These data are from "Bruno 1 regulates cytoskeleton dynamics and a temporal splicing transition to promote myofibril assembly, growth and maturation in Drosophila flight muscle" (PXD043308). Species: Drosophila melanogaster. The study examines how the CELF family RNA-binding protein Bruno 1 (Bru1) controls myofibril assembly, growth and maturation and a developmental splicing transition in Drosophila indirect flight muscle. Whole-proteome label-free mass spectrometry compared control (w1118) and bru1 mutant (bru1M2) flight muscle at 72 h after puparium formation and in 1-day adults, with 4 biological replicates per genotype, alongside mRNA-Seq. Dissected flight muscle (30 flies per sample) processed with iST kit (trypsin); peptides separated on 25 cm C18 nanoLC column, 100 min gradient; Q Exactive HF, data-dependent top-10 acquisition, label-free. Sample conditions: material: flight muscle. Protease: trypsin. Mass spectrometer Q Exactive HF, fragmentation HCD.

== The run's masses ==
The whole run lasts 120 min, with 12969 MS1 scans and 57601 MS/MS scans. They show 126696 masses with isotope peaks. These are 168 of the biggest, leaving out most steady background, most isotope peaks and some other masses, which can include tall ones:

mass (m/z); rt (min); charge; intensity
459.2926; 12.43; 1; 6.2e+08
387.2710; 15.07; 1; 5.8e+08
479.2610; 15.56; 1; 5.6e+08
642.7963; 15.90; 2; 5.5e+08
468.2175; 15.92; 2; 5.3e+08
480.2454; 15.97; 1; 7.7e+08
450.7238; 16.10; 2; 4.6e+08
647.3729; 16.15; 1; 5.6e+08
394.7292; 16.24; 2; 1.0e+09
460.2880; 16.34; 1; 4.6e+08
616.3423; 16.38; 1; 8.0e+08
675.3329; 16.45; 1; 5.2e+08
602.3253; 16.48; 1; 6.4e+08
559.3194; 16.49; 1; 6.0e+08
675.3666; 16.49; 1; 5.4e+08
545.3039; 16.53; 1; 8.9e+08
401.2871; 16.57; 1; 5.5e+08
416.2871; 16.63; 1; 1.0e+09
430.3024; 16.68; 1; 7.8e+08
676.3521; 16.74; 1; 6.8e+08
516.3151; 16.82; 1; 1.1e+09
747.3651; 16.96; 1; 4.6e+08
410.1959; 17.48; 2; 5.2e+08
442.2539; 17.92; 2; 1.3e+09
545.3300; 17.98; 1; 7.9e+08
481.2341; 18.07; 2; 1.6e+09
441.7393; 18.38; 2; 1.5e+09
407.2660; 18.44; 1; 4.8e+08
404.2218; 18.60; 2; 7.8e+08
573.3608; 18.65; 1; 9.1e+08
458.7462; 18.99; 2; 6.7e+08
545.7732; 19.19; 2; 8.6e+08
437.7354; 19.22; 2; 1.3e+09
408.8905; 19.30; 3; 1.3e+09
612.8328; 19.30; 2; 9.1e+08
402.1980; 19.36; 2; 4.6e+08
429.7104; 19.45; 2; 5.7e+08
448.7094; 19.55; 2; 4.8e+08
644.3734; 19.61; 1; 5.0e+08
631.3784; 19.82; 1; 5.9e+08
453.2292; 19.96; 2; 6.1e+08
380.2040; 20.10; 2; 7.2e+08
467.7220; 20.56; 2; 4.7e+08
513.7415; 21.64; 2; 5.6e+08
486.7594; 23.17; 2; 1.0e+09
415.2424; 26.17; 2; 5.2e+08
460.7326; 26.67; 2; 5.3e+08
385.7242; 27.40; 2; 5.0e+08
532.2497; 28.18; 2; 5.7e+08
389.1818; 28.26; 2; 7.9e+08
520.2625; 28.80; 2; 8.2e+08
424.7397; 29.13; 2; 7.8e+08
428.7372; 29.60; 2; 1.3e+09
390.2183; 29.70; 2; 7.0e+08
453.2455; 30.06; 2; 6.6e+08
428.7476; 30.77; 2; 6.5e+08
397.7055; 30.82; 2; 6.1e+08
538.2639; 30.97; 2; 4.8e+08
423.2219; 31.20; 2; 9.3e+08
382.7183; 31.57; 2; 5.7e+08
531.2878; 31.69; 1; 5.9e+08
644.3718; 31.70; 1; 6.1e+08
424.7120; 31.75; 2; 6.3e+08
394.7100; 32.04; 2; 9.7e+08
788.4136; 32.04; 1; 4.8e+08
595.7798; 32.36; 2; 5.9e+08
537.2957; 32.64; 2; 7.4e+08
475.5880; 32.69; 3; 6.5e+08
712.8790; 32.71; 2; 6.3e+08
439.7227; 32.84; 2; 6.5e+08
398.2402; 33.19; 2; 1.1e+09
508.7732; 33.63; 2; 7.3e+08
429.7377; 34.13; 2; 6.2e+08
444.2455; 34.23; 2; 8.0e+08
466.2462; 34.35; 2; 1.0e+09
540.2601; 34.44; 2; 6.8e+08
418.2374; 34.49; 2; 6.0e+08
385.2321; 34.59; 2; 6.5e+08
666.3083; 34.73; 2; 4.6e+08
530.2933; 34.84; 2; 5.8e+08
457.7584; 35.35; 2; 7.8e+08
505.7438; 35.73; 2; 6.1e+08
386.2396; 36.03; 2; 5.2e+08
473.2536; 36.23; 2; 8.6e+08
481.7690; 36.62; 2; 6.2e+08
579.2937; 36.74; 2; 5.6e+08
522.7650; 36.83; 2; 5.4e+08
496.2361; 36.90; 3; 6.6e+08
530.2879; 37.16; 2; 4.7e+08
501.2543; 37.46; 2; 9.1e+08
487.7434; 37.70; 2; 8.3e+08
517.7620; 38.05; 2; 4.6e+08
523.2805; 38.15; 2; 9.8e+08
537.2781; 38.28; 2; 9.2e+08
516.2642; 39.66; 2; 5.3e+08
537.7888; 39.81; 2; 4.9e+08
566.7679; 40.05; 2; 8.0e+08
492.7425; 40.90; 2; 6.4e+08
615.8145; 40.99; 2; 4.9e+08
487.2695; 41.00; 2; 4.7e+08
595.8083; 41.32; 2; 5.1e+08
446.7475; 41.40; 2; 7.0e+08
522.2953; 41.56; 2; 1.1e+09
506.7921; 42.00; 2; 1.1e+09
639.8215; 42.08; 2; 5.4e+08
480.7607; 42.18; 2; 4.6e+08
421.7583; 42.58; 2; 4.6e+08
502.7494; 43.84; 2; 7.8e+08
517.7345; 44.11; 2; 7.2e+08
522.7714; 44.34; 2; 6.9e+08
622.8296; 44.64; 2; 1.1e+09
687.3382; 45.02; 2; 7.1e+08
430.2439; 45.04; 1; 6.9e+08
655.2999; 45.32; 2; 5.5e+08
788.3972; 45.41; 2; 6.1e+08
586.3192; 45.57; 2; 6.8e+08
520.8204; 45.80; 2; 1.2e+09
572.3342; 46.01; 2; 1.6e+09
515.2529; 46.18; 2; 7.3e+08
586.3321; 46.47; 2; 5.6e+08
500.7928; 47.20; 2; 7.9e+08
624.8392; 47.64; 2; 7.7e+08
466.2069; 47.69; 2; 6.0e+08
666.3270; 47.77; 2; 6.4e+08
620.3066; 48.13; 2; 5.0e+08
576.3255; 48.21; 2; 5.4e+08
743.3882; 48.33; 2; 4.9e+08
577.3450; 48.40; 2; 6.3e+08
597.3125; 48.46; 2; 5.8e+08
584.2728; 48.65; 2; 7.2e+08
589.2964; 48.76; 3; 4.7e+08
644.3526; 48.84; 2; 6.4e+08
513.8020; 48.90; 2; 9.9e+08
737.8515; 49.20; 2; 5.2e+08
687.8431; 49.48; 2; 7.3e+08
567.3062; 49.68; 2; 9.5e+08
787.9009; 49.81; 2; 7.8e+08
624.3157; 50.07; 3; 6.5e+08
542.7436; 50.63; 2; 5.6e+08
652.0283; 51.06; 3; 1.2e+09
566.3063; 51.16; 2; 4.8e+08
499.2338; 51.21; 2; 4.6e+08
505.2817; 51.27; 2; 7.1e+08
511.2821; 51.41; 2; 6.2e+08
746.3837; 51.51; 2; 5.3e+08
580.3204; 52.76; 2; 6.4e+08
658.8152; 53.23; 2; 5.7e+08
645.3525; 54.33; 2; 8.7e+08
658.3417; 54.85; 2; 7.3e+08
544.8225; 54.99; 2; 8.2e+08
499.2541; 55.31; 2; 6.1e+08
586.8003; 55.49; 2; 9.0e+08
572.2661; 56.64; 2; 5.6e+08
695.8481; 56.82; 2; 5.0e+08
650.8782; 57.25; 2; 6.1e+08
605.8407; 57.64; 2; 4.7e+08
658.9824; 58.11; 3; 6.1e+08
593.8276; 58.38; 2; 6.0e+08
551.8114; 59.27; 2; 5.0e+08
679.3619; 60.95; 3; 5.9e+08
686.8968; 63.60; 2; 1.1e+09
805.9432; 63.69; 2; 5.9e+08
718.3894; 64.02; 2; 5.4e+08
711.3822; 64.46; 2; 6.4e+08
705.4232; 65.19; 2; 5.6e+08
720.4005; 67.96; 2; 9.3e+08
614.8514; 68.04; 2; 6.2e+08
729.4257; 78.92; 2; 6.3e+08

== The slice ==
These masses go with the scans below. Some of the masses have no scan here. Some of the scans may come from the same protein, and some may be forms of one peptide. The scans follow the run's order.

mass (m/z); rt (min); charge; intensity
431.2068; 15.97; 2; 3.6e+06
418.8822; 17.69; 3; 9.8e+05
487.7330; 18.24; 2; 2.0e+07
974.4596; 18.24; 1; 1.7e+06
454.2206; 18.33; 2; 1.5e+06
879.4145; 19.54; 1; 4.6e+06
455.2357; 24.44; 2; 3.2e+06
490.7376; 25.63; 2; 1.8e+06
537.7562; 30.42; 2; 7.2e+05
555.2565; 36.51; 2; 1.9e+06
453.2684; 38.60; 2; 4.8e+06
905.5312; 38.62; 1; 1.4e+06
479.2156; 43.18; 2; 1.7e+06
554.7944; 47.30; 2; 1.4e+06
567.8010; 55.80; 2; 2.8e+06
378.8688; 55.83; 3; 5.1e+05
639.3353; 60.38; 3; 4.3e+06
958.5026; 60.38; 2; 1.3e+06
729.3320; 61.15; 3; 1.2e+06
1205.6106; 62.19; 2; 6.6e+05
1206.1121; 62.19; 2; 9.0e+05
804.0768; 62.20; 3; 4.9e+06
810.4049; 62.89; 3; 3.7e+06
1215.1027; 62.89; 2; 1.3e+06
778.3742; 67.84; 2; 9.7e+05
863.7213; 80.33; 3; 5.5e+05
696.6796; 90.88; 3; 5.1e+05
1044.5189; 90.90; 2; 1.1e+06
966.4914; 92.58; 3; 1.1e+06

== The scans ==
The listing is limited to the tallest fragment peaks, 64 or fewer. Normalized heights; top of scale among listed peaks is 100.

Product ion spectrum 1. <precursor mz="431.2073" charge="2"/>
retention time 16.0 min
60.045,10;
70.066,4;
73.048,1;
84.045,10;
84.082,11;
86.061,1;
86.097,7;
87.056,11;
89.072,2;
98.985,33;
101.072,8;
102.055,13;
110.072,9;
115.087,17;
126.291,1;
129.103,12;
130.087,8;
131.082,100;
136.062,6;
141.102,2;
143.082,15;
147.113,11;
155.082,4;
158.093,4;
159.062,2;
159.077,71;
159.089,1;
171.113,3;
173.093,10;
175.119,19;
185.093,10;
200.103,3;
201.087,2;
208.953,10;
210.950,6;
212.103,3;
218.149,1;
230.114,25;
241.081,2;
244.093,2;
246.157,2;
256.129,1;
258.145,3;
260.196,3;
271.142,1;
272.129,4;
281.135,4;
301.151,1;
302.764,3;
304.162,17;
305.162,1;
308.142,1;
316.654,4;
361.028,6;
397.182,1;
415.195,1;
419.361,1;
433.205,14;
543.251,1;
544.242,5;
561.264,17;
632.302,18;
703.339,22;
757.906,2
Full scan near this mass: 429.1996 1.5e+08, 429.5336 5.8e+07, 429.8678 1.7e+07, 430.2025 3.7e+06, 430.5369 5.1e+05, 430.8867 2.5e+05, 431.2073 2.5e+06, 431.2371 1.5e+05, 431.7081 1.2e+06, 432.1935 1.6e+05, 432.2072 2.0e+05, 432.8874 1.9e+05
Peptide candidates:
#1 SAAAQEER (99%)
From: Spectrin beta chain (beta-Spec, Q00963)
Identified fragments: y1 at 175.119; y2 at 304.162; y3 at 433.205; y4 at 561.264; y4++ at 281.135; y5 at 632.302; y5++ at 316.654; y6 at 703.339; b2 at 159.077; b3 at 230.114; b4 at 301.151; y1-NH3 at 158.093; y3-H2O at 415.195; y4-H2O at 543.251; y4-NH3 at 544.242; y4-H2O++ at 272.129; y5-NH3++ at 308.142; b3-H2O at 212.103; a1 at 60.045; a2 at 131.082; internal AA-CO at 115.087; internal AA at 143.082; internal AQ at 200.103; internal AAQ at 271.142; Imm-E-H2O at 84.045; Imm-Q at 101.072; Imm-E at 102.055

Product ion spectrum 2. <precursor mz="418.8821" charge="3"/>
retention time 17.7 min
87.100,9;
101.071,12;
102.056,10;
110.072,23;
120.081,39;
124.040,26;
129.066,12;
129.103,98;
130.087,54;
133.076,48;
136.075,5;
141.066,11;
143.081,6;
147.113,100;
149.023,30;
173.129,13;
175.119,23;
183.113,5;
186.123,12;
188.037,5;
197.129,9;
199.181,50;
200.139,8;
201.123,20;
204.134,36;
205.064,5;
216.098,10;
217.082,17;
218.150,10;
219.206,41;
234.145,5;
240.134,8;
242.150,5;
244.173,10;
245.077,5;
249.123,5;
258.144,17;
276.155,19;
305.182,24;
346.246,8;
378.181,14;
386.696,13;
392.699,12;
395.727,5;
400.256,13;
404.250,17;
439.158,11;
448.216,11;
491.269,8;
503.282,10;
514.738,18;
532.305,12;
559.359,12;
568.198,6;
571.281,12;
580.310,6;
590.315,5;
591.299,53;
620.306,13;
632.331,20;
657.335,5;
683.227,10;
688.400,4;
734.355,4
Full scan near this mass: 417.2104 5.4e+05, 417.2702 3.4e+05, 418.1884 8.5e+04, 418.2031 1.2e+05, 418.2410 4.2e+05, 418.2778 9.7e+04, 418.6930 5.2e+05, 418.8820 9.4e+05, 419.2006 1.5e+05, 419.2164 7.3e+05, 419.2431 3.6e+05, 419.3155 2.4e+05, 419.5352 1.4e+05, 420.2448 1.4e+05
Peptide candidates:
#1 LIDEGHEDAKK (98%)
From: Spectrin beta chain (beta-Spec, Q00963)
Identified fragments: y1 at 147.113; y3 at 346.246; y5 at 590.315; y7++ at 392.699; y9++ at 514.738; y10++ at 571.281; y1-H2O at 129.103; y1-NH3 at 130.087; y8-H2O++ at 448.216; a2 at 199.181; internal DEGH at 439.158; Imm-E at 102.056; Imm-H at 110.072

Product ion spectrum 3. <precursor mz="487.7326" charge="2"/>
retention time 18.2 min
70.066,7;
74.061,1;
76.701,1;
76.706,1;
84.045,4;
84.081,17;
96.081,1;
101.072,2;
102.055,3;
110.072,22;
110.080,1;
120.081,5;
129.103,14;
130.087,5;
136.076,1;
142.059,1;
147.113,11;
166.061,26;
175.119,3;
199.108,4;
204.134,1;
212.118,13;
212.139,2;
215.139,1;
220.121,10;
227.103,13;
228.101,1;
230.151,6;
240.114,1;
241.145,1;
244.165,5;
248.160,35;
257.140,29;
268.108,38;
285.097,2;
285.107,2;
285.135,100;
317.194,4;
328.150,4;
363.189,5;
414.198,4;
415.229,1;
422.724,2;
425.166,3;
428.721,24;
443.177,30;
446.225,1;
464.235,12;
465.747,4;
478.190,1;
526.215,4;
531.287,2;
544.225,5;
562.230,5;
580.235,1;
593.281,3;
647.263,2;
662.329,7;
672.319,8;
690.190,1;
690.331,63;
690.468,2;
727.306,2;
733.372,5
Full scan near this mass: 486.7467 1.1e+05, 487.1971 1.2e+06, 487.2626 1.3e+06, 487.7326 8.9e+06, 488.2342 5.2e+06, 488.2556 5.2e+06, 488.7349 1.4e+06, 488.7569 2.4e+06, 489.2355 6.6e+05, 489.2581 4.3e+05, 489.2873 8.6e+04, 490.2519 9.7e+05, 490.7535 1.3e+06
Peptide candidates:
#1 FHPETDTK (99%)
From: Large ribosomal subunit protein mL50 (mRpL50, Q9V3E3)
Identified fragments: y1 at 147.113; y2 at 248.160; y3 at 363.189; y4 at 464.235; y5 at 593.281; y6 at 690.331; y7++ at 414.198; b2 at 285.135; b6 at 727.306; y1-H2O at 129.103; y1-NH3 at 130.087; y2-H2O at 230.151; y4-H2O at 446.225; y6-H2O at 672.319; a2 at 257.140; internal PE-CO at 199.108; internal PE at 227.103; internal PET at 328.150; internal PETD at 443.177; internal PETDT at 544.225; Imm-P at 70.066; Imm-T at 74.061; Imm-E-H2O at 84.045; Imm-K-NH3 at 84.081; Imm-E at 102.055; Imm-H at 110.072; Imm-F at 120.081

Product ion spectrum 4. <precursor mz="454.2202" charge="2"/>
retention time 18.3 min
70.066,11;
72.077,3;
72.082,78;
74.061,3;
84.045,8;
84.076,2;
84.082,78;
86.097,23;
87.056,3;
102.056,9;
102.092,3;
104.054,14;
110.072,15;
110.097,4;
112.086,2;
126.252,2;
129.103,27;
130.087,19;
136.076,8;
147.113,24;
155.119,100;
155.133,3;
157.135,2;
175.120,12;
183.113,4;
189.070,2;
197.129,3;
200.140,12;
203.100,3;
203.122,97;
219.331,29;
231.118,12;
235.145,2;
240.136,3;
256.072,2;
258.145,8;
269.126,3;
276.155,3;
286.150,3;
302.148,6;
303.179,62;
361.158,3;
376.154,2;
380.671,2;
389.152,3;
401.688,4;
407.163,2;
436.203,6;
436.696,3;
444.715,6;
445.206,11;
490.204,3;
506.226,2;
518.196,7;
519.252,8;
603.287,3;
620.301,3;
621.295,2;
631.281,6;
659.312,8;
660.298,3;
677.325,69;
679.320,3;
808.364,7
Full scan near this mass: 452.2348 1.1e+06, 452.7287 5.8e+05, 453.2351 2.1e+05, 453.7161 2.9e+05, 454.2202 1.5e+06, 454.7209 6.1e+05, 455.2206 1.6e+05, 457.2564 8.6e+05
Peptide candidates:
#1 VMGTTDQR (99%)
From: pseudouridine 5'-phosphatase (Gs1l, E2QCN9)
Identified fragments: y1 at 175.120; y2 at 303.179; y4 at 519.252; y5 at 620.301; y6 at 677.325; y7 at 808.364; b2 at 231.118; y2-NH3 at 286.150; y6-H2O at 659.312; y6-NH3 at 660.298; a2 at 203.122; internal MG at 189.070; Imm-V at 72.082; Imm-T at 74.061; Imm-Q-NH3 at 84.045; Imm-M at 104.054; Imm-R-NH3 at 112.086

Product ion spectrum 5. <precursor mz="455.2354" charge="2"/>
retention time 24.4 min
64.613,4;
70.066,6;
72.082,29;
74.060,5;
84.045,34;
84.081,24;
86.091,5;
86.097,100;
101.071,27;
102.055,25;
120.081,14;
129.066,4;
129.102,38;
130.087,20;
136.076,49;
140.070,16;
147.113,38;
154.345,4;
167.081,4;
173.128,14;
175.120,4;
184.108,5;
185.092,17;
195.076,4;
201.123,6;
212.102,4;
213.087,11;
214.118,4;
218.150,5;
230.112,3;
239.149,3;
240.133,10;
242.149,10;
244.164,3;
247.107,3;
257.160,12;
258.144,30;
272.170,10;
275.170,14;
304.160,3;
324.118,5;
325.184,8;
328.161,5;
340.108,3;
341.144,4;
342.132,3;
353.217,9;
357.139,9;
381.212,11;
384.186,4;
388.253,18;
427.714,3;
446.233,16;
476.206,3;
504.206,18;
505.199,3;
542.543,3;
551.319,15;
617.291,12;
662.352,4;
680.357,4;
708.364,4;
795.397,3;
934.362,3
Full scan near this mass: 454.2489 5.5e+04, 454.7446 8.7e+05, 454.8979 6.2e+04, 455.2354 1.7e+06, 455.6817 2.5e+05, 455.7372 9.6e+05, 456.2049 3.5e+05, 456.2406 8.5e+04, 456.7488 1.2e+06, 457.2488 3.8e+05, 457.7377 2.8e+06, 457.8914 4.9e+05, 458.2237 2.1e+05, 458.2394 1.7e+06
Peptide candidates:
#1 QTEYLQK (90%)
From: Spectrin beta chain (beta-Spec, Q00963)
Identified fragments: y1 at 147.113; y2 at 275.170; y3 at 388.253; y4 at 551.319; y5 at 680.357; b2 at 230.112; y1-H2O at 129.102; y1-NH3 at 130.087; y2-H2O at 257.160; y2-NH3 at 258.144; y5-H2O at 662.352; b2-H2O at 212.102; b2-NH3 at 213.087; b3-H2O at 341.144; b3-NH3 at 342.132; b4-H2O at 504.206; b5-H2O at 617.291; a1 at 101.071; precursor-H2O++ at 446.233; internal LQ at 242.149; Imm-T at 74.060; Imm-E-H2O at 84.045; Imm-K-NH3 at 84.081; Imm-L/I at 86.097; Imm-E at 102.055; Imm-Y at 136.076

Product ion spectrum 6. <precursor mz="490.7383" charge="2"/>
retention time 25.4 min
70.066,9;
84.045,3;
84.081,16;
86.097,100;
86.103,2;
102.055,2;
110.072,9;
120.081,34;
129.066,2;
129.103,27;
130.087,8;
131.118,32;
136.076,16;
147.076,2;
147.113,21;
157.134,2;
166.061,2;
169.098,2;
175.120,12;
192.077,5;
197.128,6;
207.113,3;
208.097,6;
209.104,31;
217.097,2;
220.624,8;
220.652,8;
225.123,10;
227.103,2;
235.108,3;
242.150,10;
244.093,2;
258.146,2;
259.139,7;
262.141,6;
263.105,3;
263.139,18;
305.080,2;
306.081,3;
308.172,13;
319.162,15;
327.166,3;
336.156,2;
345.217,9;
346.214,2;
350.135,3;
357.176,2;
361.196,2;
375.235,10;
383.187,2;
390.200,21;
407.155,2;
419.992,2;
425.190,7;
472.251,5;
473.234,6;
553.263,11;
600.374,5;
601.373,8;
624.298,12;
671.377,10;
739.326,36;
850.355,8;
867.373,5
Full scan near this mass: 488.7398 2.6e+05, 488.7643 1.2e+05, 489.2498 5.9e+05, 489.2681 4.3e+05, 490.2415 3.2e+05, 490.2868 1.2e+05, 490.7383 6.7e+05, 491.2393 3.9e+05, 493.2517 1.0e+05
Peptide candidates:
#1 LQDAYAGDK (99%)
From: Spectrin beta chain (beta-Spec, Q00963)
Identified fragments: y1 at 147.113; y2 at 262.141; y3 at 319.162; y4 at 390.200; y5 at 553.263; y6 at 624.298; y7 at 739.326; b2 at 242.150; b3 at 357.176; y1-H2O at 129.103; y1-NH3 at 130.087; y8-NH3 at 850.355; y8-H2O++ at 425.190; b2-NH3 at 225.123; internal AG at 129.066; internal AY-CO at 207.113; internal AY at 235.108; internal QD at 244.093; internal DAY at 350.135; internal YAGD at 407.155; Imm-Q-NH3 at 84.045; Imm-K-NH3 at 84.081; Imm-L/I at 86.097; Imm-Y at 136.076

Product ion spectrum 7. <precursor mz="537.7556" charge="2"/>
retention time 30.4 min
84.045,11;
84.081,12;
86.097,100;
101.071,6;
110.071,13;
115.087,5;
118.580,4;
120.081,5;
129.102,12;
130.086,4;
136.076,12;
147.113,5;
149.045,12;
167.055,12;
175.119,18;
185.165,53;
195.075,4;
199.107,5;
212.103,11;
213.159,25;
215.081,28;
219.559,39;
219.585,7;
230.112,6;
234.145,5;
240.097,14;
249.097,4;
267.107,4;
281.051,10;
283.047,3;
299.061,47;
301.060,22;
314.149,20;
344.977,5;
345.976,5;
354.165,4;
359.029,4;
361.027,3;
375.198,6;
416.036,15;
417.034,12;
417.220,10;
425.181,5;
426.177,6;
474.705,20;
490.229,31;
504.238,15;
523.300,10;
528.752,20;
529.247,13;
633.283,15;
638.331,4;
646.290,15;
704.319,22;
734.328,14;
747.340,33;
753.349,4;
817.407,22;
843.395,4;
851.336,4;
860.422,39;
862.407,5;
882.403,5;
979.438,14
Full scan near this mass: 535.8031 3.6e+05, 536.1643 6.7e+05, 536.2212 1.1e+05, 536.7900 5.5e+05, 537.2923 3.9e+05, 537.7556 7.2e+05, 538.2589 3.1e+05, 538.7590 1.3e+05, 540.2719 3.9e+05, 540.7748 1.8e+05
Peptide candidates:
#1 QELAEEAER (99%)
From: Spectrin beta chain (beta-Spec, Q00963)
Identified fragments: y1 at 175.119; y3 at 375.198; y4 at 504.238; y5 at 633.283; y6 at 704.319; y7 at 817.407; b2-H2O at 240.097; b3-NH3 at 354.165; a1 at 101.071; a2 at 230.112; precursor-H2O++ at 528.752; precursor-NH3++ at 529.247; Imm-E-H2O at 84.045; Imm-L/I at 86.097
Probable second peptide in the scan: IVITNDQNR (2+), giving b2 at 213.159; y3 at 417.220; y5 at 646.290; y6 at 747.340; y7 at 860.422

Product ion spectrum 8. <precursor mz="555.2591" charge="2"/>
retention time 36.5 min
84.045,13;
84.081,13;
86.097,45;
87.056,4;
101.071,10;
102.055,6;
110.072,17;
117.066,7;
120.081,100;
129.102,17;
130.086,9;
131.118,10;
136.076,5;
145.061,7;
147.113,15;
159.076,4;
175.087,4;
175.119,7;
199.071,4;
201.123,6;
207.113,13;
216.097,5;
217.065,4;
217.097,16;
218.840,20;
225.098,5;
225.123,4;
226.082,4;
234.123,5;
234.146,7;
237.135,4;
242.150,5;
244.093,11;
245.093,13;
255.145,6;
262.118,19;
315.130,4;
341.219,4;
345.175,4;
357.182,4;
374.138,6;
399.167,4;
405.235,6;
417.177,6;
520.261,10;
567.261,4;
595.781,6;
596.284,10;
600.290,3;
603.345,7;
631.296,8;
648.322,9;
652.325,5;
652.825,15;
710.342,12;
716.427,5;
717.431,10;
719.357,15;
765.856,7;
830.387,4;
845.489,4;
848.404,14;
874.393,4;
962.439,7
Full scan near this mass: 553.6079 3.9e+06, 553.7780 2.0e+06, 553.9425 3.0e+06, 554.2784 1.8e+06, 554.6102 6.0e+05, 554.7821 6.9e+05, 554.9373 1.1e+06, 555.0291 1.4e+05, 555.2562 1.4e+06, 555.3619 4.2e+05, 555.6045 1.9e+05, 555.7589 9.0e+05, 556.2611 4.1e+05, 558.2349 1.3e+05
Peptide candidates:
#1 FNEITQDDK (80%)
From: MIP04423p (CG11023-RA, C3KGM2), if the peptide is right
Identified fragments: y1 at 147.113; y6 at 719.357; y7 at 848.404; y8 at 962.439; b2 at 262.118; y1-H2O at 129.102; y1-NH3 at 130.086; y7-H2O at 830.387; b2-NH3 at 245.093; b3-NH3 at 374.138; a2 at 234.123; Imm-E-H2O at 84.045; Imm-K-NH3 at 84.081; Imm-L/I at 86.097; Imm-N at 87.056; Imm-Q at 101.071; Imm-E at 102.055; Imm-F at 120.081

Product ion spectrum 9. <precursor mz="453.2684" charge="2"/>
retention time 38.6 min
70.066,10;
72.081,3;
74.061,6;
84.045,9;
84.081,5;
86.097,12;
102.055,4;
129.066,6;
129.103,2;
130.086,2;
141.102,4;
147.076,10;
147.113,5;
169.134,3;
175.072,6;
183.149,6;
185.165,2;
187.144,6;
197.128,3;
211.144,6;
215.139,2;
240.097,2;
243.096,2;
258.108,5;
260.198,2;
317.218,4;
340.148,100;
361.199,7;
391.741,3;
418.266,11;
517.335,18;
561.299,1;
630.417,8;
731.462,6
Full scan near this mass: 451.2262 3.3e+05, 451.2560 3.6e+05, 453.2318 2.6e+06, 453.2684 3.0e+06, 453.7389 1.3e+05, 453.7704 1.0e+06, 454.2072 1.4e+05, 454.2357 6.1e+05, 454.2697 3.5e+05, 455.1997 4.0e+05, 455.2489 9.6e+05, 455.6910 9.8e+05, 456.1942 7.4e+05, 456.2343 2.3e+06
Peptide candidates:
#1 SSTLVTGLK (99%)
From: Large ribosomal subunit protein mL50 (mRpL50, Q9V3E3)
Identified fragments: y1 at 147.113; y2 at 260.198; y3 at 317.218; y4 at 418.266; y5 at 517.335; y6 at 630.417; y7 at 731.462; b2 at 175.072; y1-H2O at 129.103; y1-NH3 at 130.086; b3-H2O at 258.108; a2 at 147.076; Imm-V at 72.081; Imm-T at 74.061; Imm-K-NH3 at 84.081; Imm-L/I at 86.097

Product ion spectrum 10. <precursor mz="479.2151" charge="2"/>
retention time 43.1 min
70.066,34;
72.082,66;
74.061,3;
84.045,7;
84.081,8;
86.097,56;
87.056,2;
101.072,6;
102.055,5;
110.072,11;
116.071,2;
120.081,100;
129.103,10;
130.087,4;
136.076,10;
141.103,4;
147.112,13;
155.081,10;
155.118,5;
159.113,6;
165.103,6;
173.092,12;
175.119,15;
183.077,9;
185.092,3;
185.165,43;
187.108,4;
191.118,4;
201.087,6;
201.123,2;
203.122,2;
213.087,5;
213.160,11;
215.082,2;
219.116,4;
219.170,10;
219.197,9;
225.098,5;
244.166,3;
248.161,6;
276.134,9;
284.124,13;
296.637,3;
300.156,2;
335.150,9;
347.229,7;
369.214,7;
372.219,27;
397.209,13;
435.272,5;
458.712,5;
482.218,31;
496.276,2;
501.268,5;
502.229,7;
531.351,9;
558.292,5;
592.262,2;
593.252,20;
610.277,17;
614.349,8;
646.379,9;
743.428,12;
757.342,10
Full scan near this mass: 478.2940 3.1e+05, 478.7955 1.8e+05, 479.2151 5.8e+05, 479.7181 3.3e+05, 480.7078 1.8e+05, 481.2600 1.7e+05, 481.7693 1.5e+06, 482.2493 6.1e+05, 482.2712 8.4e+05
Peptide candidates:
#1 EAFQFC[Carbamidomethyl]R (99%)
From: Spectrin beta chain (beta-Spec, Q00963)
Identified fragments: y1 at 175.119; y2 at 335.150; y3 at 482.218; y4 at 610.277; y5 at 757.342; b2 at 201.087; y4-NH3 at 593.252; b2-H2O at 183.077; a1 at 102.055; a2 at 173.092; Imm-E-H2O at 84.045; Imm-Q at 101.072; Imm-F at 120.081
Probable second peptide in the scan: LVPDAIVTK (2+), giving y1 at 147.112; b2 at 213.160; y2 at 248.161; y3 at 347.229; b5 at 496.276; y5 at 531.351; y6 at 646.379; y7 at 743.428

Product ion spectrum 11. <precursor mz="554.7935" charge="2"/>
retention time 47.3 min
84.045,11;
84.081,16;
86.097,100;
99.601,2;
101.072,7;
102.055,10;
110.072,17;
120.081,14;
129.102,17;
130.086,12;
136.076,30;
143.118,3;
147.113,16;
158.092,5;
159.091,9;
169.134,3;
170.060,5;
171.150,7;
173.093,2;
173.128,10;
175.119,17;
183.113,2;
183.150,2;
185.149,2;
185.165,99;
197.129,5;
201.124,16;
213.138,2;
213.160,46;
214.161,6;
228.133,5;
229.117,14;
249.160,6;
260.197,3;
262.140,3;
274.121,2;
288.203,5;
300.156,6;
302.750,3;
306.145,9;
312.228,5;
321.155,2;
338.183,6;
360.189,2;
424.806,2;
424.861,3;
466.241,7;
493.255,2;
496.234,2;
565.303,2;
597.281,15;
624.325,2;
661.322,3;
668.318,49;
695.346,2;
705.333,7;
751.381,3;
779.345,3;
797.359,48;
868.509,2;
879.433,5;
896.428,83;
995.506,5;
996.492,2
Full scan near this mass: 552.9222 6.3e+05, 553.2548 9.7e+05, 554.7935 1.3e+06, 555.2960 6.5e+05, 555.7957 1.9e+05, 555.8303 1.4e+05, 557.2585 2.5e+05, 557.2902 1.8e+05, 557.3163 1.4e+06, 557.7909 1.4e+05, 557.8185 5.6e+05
Peptide candidates:
#1 LVVEAMQYR (99%)
From: Cytochrome P450 9b2 (Cyp9b2, Q9V4I1)
Identified fragments: y1 at 175.119; y2 at 338.183; y3 at 466.241; y4 at 597.281; y5 at 668.318; y6 at 797.359; y7 at 896.428; y8 at 995.506; b2 at 213.160; b3 at 312.228; y1-NH3 at 158.092; y2-NH3 at 321.155; y6-H2O at 779.345; a2 at 185.165; internal VE-CO at 201.124; internal VE at 229.117; internal VEA at 300.156; Imm-E-H2O at 84.045; Imm-L/I at 86.097; Imm-Q at 101.072; Imm-E at 102.055; Imm-Y at 136.076; b2 iso1 at 214.161

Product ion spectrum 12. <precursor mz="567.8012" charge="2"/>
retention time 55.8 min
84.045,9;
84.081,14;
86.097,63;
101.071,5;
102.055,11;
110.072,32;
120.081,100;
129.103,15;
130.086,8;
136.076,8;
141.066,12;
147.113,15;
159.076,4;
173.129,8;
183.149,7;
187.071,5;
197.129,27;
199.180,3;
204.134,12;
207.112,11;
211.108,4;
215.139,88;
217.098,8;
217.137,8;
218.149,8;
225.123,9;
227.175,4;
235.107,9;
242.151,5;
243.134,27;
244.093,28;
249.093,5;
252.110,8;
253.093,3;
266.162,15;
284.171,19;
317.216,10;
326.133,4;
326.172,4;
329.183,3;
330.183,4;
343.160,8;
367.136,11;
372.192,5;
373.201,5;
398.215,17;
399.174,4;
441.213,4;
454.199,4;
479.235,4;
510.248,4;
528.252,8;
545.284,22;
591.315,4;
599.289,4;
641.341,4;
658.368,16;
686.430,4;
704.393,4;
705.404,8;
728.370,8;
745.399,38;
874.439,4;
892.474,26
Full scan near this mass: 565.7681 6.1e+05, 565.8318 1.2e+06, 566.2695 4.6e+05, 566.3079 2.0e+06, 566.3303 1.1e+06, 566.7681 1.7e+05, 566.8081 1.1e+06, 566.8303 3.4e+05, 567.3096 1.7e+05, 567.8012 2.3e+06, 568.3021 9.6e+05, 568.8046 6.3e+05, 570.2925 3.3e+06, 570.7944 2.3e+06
Peptide candidates:
#1 ELFSLFNHK (99%)
From: pseudouridine 5'-phosphatase (Gs1l, E2QCN9)
Identified fragments: y1 at 147.113; y2 at 284.171; y3 at 398.215; y4 at 545.284; y5 at 658.368; y6 at 745.399; y6++ at 373.201; y7 at 892.474; b2 at 243.134; y1-H2O at 129.103; y1-NH3 at 130.086; y2-H2O at 266.162; y4-NH3 at 528.252; y5-NH3 at 641.341; y6-NH3 at 728.370; b2-H2O at 225.123; b3-H2O at 372.192; a1 at 102.055; a2 at 215.139; internal FS-CO at 207.112; internal FS-H2O at 217.098; internal FS at 235.107; internal NH at 252.110; Imm-E-H2O at 84.045; Imm-K-NH3 at 84.081; Imm-L/I at 86.097; Imm-H at 110.072; Imm-F at 120.081

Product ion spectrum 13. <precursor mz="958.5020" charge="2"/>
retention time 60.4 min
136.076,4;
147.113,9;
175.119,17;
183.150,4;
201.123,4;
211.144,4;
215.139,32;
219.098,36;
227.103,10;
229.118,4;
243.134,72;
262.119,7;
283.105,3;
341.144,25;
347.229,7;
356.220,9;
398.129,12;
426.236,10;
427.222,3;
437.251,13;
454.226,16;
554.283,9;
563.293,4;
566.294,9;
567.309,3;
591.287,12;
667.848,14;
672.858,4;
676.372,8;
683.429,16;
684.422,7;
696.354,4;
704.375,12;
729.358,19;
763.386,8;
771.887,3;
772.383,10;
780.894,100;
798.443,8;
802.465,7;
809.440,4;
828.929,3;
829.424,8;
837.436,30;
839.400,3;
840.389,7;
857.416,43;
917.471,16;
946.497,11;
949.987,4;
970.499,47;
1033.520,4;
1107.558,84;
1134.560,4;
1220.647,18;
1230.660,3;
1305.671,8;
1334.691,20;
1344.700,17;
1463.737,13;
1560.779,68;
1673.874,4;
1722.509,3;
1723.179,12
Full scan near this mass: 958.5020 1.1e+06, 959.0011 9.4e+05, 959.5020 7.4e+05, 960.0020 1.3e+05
Peptide candidates:
#1 IELPENLHIQYEYVR (99%)
From: Large ribosomal subunit protein mL50 (mRpL50, Q9V3E3)
Identified fragments: y1 at 175.119; y3 at 437.251; y4 at 566.294; y5 at 729.358; y6 at 857.416; y7 at 970.499; y8 at 1107.558; y8++ at 554.283; y9 at 1220.647; y10 at 1334.691; y10++ at 667.848; y11 at 1463.737; y12 at 1560.779; y12++ at 780.894; y13 at 1673.874; y13++ at 837.436; b2 at 243.134; b3 at 356.220; b6 at 696.354; b7 at 809.440; b8 at 946.497; y6-H2O at 839.400; y6-NH3 at 840.389; y12-H2O++ at 771.887; y12-NH3++ at 772.383; y13-NH3++ at 828.929; a2 at 215.139; precursor-NH3++ at 949.987; internal LP-CO at 183.150; internal LP at 211.144; internal PE at 227.103; internal PEN at 341.144; internal PENLH at 591.287; internal PENLHI at 704.375; Imm-Y at 136.076

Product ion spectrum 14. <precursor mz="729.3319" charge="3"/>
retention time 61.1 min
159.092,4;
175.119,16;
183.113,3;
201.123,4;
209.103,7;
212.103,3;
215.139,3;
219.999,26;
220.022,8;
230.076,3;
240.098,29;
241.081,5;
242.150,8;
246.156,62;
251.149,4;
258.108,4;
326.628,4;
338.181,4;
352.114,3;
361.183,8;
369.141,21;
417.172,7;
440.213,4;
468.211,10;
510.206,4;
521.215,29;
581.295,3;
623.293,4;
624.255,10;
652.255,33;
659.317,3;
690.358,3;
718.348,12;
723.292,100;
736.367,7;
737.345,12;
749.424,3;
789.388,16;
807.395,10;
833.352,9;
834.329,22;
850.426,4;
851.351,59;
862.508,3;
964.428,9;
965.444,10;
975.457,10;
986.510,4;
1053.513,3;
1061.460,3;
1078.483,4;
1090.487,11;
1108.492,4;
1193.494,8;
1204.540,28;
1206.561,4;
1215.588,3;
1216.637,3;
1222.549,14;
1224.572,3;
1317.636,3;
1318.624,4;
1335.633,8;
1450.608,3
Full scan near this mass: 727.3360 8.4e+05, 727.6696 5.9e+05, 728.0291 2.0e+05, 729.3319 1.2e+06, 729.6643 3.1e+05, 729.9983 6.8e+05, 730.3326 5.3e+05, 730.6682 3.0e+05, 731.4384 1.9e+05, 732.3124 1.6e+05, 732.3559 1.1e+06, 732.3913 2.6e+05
Peptide candidates:
#1 EQEVLHAWDNLQAMC[Carbamidomethyl]DAR (99%)
From: Spectrin beta chain (beta-Spec, Q00963)
Identified fragments: y1 at 175.119; y2 at 246.156; y3 at 361.183; y4 at 521.215; y5 at 652.255; y5++ at 326.628; y6 at 723.292; y7 at 851.351; y8 at 964.428; y9 at 1078.483; y10 at 1193.494; y12 at 1450.608; b2 at 258.108; b6 at 736.367; b7 at 807.395; b9 at 1108.492; b10 at 1222.549; b11 at 1335.633; y7-NH3 at 834.329; y7-H2O++ at 417.172; y9-NH3 at 1061.460; b2-H2O at 240.098; b2-NH3 at 241.081; b3-H2O at 369.141; b4-H2O at 468.211; b5-H2O at 581.295; b6-H2O at 718.348; b7-H2O at 789.388; b8-H2O at 975.457; b9-H2O at 1090.487; b10-H2O at 1204.540; b11-H2O at 1317.636; b11-NH3 at 1318.624; b11-H2O++ at 659.317; internal HA at 209.103; internal DN at 230.076; internal LQ at 242.150; internal LH at 251.149; internal HAWD at 510.206; Imm-W at 159.092

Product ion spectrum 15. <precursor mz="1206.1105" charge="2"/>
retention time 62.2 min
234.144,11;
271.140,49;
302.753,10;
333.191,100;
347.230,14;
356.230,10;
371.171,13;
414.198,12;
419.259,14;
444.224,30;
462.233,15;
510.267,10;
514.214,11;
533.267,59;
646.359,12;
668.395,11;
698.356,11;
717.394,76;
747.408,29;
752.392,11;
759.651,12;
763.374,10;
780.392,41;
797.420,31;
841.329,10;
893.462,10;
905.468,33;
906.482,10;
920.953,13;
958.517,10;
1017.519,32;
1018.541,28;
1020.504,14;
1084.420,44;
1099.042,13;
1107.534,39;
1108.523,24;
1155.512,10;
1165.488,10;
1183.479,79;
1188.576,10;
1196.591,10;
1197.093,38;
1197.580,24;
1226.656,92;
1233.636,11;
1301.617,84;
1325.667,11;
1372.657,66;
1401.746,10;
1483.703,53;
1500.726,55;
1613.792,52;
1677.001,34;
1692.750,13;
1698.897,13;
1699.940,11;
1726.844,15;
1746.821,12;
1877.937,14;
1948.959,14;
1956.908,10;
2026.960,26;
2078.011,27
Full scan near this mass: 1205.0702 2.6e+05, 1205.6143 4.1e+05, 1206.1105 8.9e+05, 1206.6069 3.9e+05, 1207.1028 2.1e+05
Peptide candidates:
#1 VNGIADNLIQAGHSDSATIAEWK selected as M+1 (99%)
From: Spectrin beta chain (beta-Spec, Q00963)
Identified fragments: y2 at 333.191; y3 at 462.233; y4 at 533.267; y5 at 646.359; y6 at 747.408; y8 at 905.468; y9 at 1020.504; y10 at 1107.534; y12 at 1301.617; y13 at 1372.657; y14 at 1500.726; y15 at 1613.792; y16 at 1726.844; y17++ at 920.953; y19 at 2026.960; y21++ at 1099.042; b3 at 271.140; b8 at 797.420; b19 at 1877.937; b20 at 1948.959; b21 at 2078.011; y3-H2O at 444.224; y14-NH3 at 1483.703; b8-NH3 at 780.392; b9-NH3 at 893.462; b18-H2O at 1746.821; precursor-H2O++ at 1196.591; precursor-NH3++ at 1197.093; internal IADN at 414.198

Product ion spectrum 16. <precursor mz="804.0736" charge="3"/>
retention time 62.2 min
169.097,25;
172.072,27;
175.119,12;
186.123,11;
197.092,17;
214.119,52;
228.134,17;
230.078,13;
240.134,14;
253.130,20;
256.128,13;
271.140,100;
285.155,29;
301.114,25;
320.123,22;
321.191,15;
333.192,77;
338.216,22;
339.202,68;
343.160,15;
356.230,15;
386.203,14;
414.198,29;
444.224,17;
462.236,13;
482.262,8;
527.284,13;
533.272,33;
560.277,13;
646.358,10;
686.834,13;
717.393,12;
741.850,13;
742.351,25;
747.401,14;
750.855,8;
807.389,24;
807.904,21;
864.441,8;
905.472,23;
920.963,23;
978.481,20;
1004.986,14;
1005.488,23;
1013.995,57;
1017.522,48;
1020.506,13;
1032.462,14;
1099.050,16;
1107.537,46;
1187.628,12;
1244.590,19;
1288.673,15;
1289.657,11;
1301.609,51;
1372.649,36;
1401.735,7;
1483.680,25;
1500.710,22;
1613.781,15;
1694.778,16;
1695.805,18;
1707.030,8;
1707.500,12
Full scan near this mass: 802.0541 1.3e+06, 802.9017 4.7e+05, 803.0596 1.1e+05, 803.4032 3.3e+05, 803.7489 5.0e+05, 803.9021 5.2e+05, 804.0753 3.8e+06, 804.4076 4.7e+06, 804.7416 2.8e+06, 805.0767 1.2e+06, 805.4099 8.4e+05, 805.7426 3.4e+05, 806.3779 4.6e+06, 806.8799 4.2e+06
Peptide candidates:
#1 VNGIADNLIQAGHSDSATIAEWK (99%)
From: Spectrin beta chain (beta-Spec, Q00963)
Identified fragments: y2 at 333.192; y3 at 462.236; y4 at 533.272; y5 at 646.358; y6 at 747.401; y8 at 905.472; y9 at 1020.506; y10 at 1107.537; y11 at 1244.590; y12 at 1301.609; y13 at 1372.649; y13++ at 686.834; y14 at 1500.710; y14++ at 750.855; y15 at 1613.781; y15++ at 807.389; y17++ at 920.963; y18++ at 978.481; y19++ at 1013.995; y21++ at 1099.050; b2 at 214.119; b3 at 271.140; y3-H2O at 444.224; y14-NH3 at 1483.680; y14-H2O++ at 741.850; y14-NH3++ at 742.351; y19-H2O++ at 1004.986; y19-NH3++ at 1005.488; b2-NH3 at 197.092; b3-H2O at 253.130; a2 at 186.123; internal NG at 172.072; internal NL at 228.134; internal DN at 230.078; internal NGI at 285.155; internal ADN at 301.114; internal DNL at 343.160; internal IADN at 414.198

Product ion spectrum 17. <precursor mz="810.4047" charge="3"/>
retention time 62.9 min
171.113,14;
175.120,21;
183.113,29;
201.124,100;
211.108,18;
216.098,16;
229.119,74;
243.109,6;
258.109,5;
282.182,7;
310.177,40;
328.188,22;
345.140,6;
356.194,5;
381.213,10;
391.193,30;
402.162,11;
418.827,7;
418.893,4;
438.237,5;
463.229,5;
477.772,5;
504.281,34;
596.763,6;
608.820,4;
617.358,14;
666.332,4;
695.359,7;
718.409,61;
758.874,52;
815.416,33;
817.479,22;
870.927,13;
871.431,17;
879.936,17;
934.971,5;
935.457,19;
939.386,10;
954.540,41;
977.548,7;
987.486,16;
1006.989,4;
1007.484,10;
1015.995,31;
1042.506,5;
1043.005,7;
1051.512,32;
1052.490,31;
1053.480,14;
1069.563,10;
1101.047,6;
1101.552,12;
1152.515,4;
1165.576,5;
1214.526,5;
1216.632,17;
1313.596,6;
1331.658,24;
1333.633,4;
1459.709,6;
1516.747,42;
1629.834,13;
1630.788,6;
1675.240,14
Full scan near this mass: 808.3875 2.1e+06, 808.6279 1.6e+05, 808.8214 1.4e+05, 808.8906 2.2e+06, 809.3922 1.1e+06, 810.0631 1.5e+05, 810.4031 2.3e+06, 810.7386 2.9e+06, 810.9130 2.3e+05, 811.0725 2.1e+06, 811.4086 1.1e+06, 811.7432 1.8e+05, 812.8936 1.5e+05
Peptide candidates:
#1 EVVAGSQELGQDFDHVTLLSER (99%)
From: Spectrin beta chain (beta-Spec, Q00963)
Identified fragments: y1 at 175.120; y3 at 391.193; y4 at 504.281; y5 at 617.358; y6 at 718.409; y7 at 817.479; y8 at 954.540; y8++ at 477.772; y9 at 1069.563; y10 at 1216.632; y10++ at 608.820; y11 at 1331.658; y11++ at 666.332; y12 at 1459.709; y13 at 1516.747; y13++ at 758.874; y14 at 1629.834; y14++ at 815.416; y15++ at 879.936; y17++ at 987.486; y18++ at 1015.995; y19++ at 1051.512; y20++ at 1101.047; b2 at 229.119; b3 at 328.188; y15-H2O++ at 870.927; y15-NH3++ at 871.431; y16-H2O++ at 934.971; y16-NH3++ at 935.457; y18-H2O++ at 1006.989; y18-NH3++ at 1007.484; y19-H2O++ at 1042.506; y19-NH3++ at 1043.005; b2-H2O at 211.108; b3-H2O at 310.177; b4-H2O at 381.213; b5-H2O at 438.237; a2 at 201.124; internal VA at 171.113; internal SQ at 216.098; internal QE at 258.109; internal SQE at 345.140; internal GSQE at 402.162; y20++ iso1 at 1101.552

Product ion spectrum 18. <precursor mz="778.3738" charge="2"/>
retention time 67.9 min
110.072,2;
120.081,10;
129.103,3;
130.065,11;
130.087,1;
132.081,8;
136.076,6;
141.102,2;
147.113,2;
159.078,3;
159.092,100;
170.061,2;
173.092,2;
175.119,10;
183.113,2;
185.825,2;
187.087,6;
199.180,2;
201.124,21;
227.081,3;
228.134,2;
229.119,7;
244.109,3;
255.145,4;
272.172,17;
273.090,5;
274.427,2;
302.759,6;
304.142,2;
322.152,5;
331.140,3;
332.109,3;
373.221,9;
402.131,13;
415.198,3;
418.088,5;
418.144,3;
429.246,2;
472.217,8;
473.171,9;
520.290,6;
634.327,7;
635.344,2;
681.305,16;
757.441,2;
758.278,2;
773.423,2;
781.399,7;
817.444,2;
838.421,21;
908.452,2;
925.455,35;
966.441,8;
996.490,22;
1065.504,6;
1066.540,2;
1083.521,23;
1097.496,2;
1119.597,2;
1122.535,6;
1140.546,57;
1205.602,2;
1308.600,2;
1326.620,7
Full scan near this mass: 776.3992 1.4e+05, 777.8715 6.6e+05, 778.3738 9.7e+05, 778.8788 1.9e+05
Peptide candidates:
#1 DLWGSASGFNFTPR selected as M+1 (99%)
From: Cytochrome P450 9b2 (Cyp9b2, Q9V4I1)
Identified fragments: y1 at 175.119; y2 at 272.172; y3 at 373.221; y4 at 520.290; y5 at 634.327; y6 at 781.399; y7 at 838.421; y8 at 925.455; y9 at 996.490; y10 at 1083.521; y11 at 1140.546; y12 at 1326.620; b2 at 229.119; b3 at 415.198; b4 at 472.217; y2-NH3 at 255.145; y10-H2O at 1065.504; y11-H2O at 1122.535; a2 at 201.124; internal SA at 159.078; internal WG at 244.109; internal WGS at 331.140; Imm-F at 120.081; Imm-W at 159.092

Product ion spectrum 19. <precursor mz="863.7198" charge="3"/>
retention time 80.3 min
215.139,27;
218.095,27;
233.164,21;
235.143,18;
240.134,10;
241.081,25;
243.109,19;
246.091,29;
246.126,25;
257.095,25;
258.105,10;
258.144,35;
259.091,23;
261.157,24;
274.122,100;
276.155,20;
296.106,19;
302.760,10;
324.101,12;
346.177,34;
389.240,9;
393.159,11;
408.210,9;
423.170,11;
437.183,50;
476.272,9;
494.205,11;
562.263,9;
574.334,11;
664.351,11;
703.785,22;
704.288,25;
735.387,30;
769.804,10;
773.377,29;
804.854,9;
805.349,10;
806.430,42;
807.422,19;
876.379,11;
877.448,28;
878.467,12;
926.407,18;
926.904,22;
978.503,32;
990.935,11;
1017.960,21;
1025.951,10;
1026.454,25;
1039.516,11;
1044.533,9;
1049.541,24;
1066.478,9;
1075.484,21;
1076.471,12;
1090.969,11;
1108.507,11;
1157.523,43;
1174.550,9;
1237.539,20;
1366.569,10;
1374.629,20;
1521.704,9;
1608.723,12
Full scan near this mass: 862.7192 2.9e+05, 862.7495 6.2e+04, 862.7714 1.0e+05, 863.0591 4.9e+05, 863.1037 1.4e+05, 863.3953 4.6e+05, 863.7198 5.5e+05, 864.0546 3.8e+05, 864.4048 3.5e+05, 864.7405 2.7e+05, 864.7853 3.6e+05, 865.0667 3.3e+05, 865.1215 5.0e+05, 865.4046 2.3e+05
Peptide candidates:
#1 NMFTLMNESFAEC[Carbamidomethyl]LQHLDSSSK (90%)
From: Cytochrome P450 9b2 (Cyp9b2, Q9V4I1)
Identified fragments: y4 at 408.210; y7 at 773.377; y10 at 1174.550; y12 at 1374.629; y13 at 1521.704; y14 at 1608.723; y16++ at 926.407; b2 at 246.091; b3 at 393.159; b4 at 494.205; y10-NH3 at 1157.523; a2 at 218.095; y16++ iso1 at 926.904

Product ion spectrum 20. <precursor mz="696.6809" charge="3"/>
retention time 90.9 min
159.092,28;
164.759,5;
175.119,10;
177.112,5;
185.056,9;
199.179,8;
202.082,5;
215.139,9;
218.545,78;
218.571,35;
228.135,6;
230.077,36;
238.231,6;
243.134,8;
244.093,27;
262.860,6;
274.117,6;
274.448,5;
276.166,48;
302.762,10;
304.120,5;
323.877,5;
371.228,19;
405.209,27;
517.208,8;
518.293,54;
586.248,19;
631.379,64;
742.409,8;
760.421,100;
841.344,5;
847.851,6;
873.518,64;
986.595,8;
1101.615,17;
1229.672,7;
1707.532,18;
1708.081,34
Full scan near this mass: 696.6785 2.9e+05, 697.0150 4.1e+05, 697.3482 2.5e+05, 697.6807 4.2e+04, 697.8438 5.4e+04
Peptide candidates:
#1 DNLNESWQDLLELIETR (99%)
From: Spectrin beta chain (beta-Spec, Q00963)
Identified fragments: y1 at 175.119; y2 at 276.166; y3 at 405.209; y4 at 518.293; y5 at 631.379; y6 at 760.421; y8 at 986.595; y9 at 1101.615; y10 at 1229.672; b2 at 230.077; b5 at 586.248; y6-H2O at 742.409; b7-H2O at 841.344; a2 at 202.082; internal LE-CO at 215.139; internal NL at 228.135; internal LE at 243.134; internal NE at 244.093; internal SW at 274.117; internal NESW at 517.208; Imm-W at 159.092

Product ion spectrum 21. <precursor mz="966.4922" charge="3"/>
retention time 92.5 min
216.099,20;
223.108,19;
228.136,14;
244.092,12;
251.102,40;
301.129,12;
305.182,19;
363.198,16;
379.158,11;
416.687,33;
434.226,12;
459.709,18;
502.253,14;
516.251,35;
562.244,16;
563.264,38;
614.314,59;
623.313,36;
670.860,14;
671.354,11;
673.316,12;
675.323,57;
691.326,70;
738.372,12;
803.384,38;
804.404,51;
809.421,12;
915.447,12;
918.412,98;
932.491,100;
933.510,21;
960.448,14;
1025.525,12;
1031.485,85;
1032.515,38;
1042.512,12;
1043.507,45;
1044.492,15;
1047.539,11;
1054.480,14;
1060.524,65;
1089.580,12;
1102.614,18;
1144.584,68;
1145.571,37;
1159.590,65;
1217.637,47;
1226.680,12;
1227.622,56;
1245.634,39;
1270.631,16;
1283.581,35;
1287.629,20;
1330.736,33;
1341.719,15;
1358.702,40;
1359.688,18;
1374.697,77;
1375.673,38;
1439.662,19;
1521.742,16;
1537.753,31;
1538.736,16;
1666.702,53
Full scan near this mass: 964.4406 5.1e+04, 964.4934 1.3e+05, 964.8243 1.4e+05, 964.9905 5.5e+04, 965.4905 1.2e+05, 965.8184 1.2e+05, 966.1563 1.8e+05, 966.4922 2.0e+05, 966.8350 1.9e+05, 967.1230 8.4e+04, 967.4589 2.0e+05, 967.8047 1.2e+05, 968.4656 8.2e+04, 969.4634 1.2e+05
Peptide candidates:
#1 HYNFLQDLITLYSQVQQIQEESAK selected as M+2 (98%)
From: Spectrin beta chain (beta-Spec, Q00963)
Identified fragments: y3 at 305.182; y4 at 434.226; y5 at 563.264; y6 at 691.326; y7 at 804.404; y9 at 1060.524; y10 at 1159.590; y11 at 1287.629; y12 at 1374.697; y13 at 1537.753; b2 at 301.129; b4 at 562.244; b5 at 675.323; b6 at 803.384; b7 at 918.412; b7++ at 459.709; b8 at 1031.485; b8++ at 516.251; b9 at 1144.584; b10 at 1245.634; b10++ at 623.313; b11 at 1358.702; y6-H2O at 673.316; y8-NH3 at 915.447; y9-H2O at 1042.512; y9-NH3 at 1043.507; y11-NH3 at 1270.631; b10-H2O at 1227.622; b10-H2O++ at 614.314; b11-H2O++ at 670.860; b11-NH3++ at 671.354; a10 at 1217.637; internal SQ at 216.099; internal YS-CO at 223.108; internal QV at 228.136; internal QD at 244.092; internal YS at 251.102; internal YSQ at 379.158

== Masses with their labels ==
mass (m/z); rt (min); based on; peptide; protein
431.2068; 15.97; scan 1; SAAAQEER; beta-Spec
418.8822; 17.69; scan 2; LIDEGHEDAKK; beta-Spec
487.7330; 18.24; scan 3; FHPETDTK; mRpL50
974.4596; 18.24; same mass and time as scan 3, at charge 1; FHPETDTK; mRpL50
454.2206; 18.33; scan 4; VMGTTDQR; Gs1l
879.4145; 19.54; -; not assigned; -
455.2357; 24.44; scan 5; QTEYLQK; beta-Spec
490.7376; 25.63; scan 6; LQDAYAGDK; beta-Spec
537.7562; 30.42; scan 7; QELAEEAER; beta-Spec
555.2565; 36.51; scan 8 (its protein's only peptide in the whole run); FNEITQDDK (uncertain); MIP04423p (C3KGM2), if the peptide is right (rests on one peptide)
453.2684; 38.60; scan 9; SSTLVTGLK; mRpL50
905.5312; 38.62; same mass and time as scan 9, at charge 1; SSTLVTGLK; mRpL50
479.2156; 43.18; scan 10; EAFQFC[Carbamidomethyl]R; beta-Spec
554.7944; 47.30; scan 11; LVVEAMQYR; Cyp9b2
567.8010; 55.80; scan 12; ELFSLFNHK; Gs1l
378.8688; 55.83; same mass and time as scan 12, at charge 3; ELFSLFNHK; Gs1l
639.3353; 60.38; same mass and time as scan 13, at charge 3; IELPENLHIQYEYVR; mRpL50
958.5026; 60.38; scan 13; IELPENLHIQYEYVR; mRpL50
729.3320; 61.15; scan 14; EQEVLHAWDNLQAMC[Carbamidomethyl]DAR; beta-Spec
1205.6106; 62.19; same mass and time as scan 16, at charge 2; VNGIADNLIQAGHSDSATIAEWK; beta-Spec
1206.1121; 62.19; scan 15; VNGIADNLIQAGHSDSATIAEWK selected as M+1; beta-Spec
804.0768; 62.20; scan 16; VNGIADNLIQAGHSDSATIAEWK; beta-Spec
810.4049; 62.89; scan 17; EVVAGSQELGQDFDHVTLLSER; beta-Spec
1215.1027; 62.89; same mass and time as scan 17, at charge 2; EVVAGSQELGQDFDHVTLLSER; beta-Spec
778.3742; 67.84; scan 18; DLWGSASGFNFTPR selected as M+1; Cyp9b2
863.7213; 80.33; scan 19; NMFTLMNESFAEC[Carbamidomethyl]LQHLDSSSK; Cyp9b2
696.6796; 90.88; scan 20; DNLNESWQDLLELIETR; beta-Spec
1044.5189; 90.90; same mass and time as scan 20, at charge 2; DNLNESWQDLLELIETR; beta-Spec
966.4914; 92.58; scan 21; HYNFLQDLITLYSQVQQIQEESAK selected as M+2; beta-Spec

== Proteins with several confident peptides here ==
- Scans 1, 2, 5, 6, 7, 10, 14, 15, 16, 17, 20 and 21: 11 peptides of Spectrin beta chain (beta-Spec, Q00963). These scans cover residues 1442-1448, 1488-1494, 1553-1563, 1719-1740, 1759-1798, 1847-1879, 1887-1904, 2066-2073 and 2092-2100 of its 2291 residues.
- Scans 3, 9 and 13: 3 peptides of Large ribosomal subunit protein mL50 (mRpL50, Q9V3E3). These scans cover residues 134-156 and 166-174 of its 189 residues.
- Scans 4 and 12: 2 peptides of pseudouridine 5'-phosphatase (Gs1l, E2QCN9). These scans cover residues 50-57 and 130-138 of its 231 residues.
- Scans 11, 18 and 19: 3 peptides of Cytochrome P450 9b2 (Cyp9b2, Q9V4I1). These scans cover residues 145-166, 256-264 and 481-494 of its 505 residues.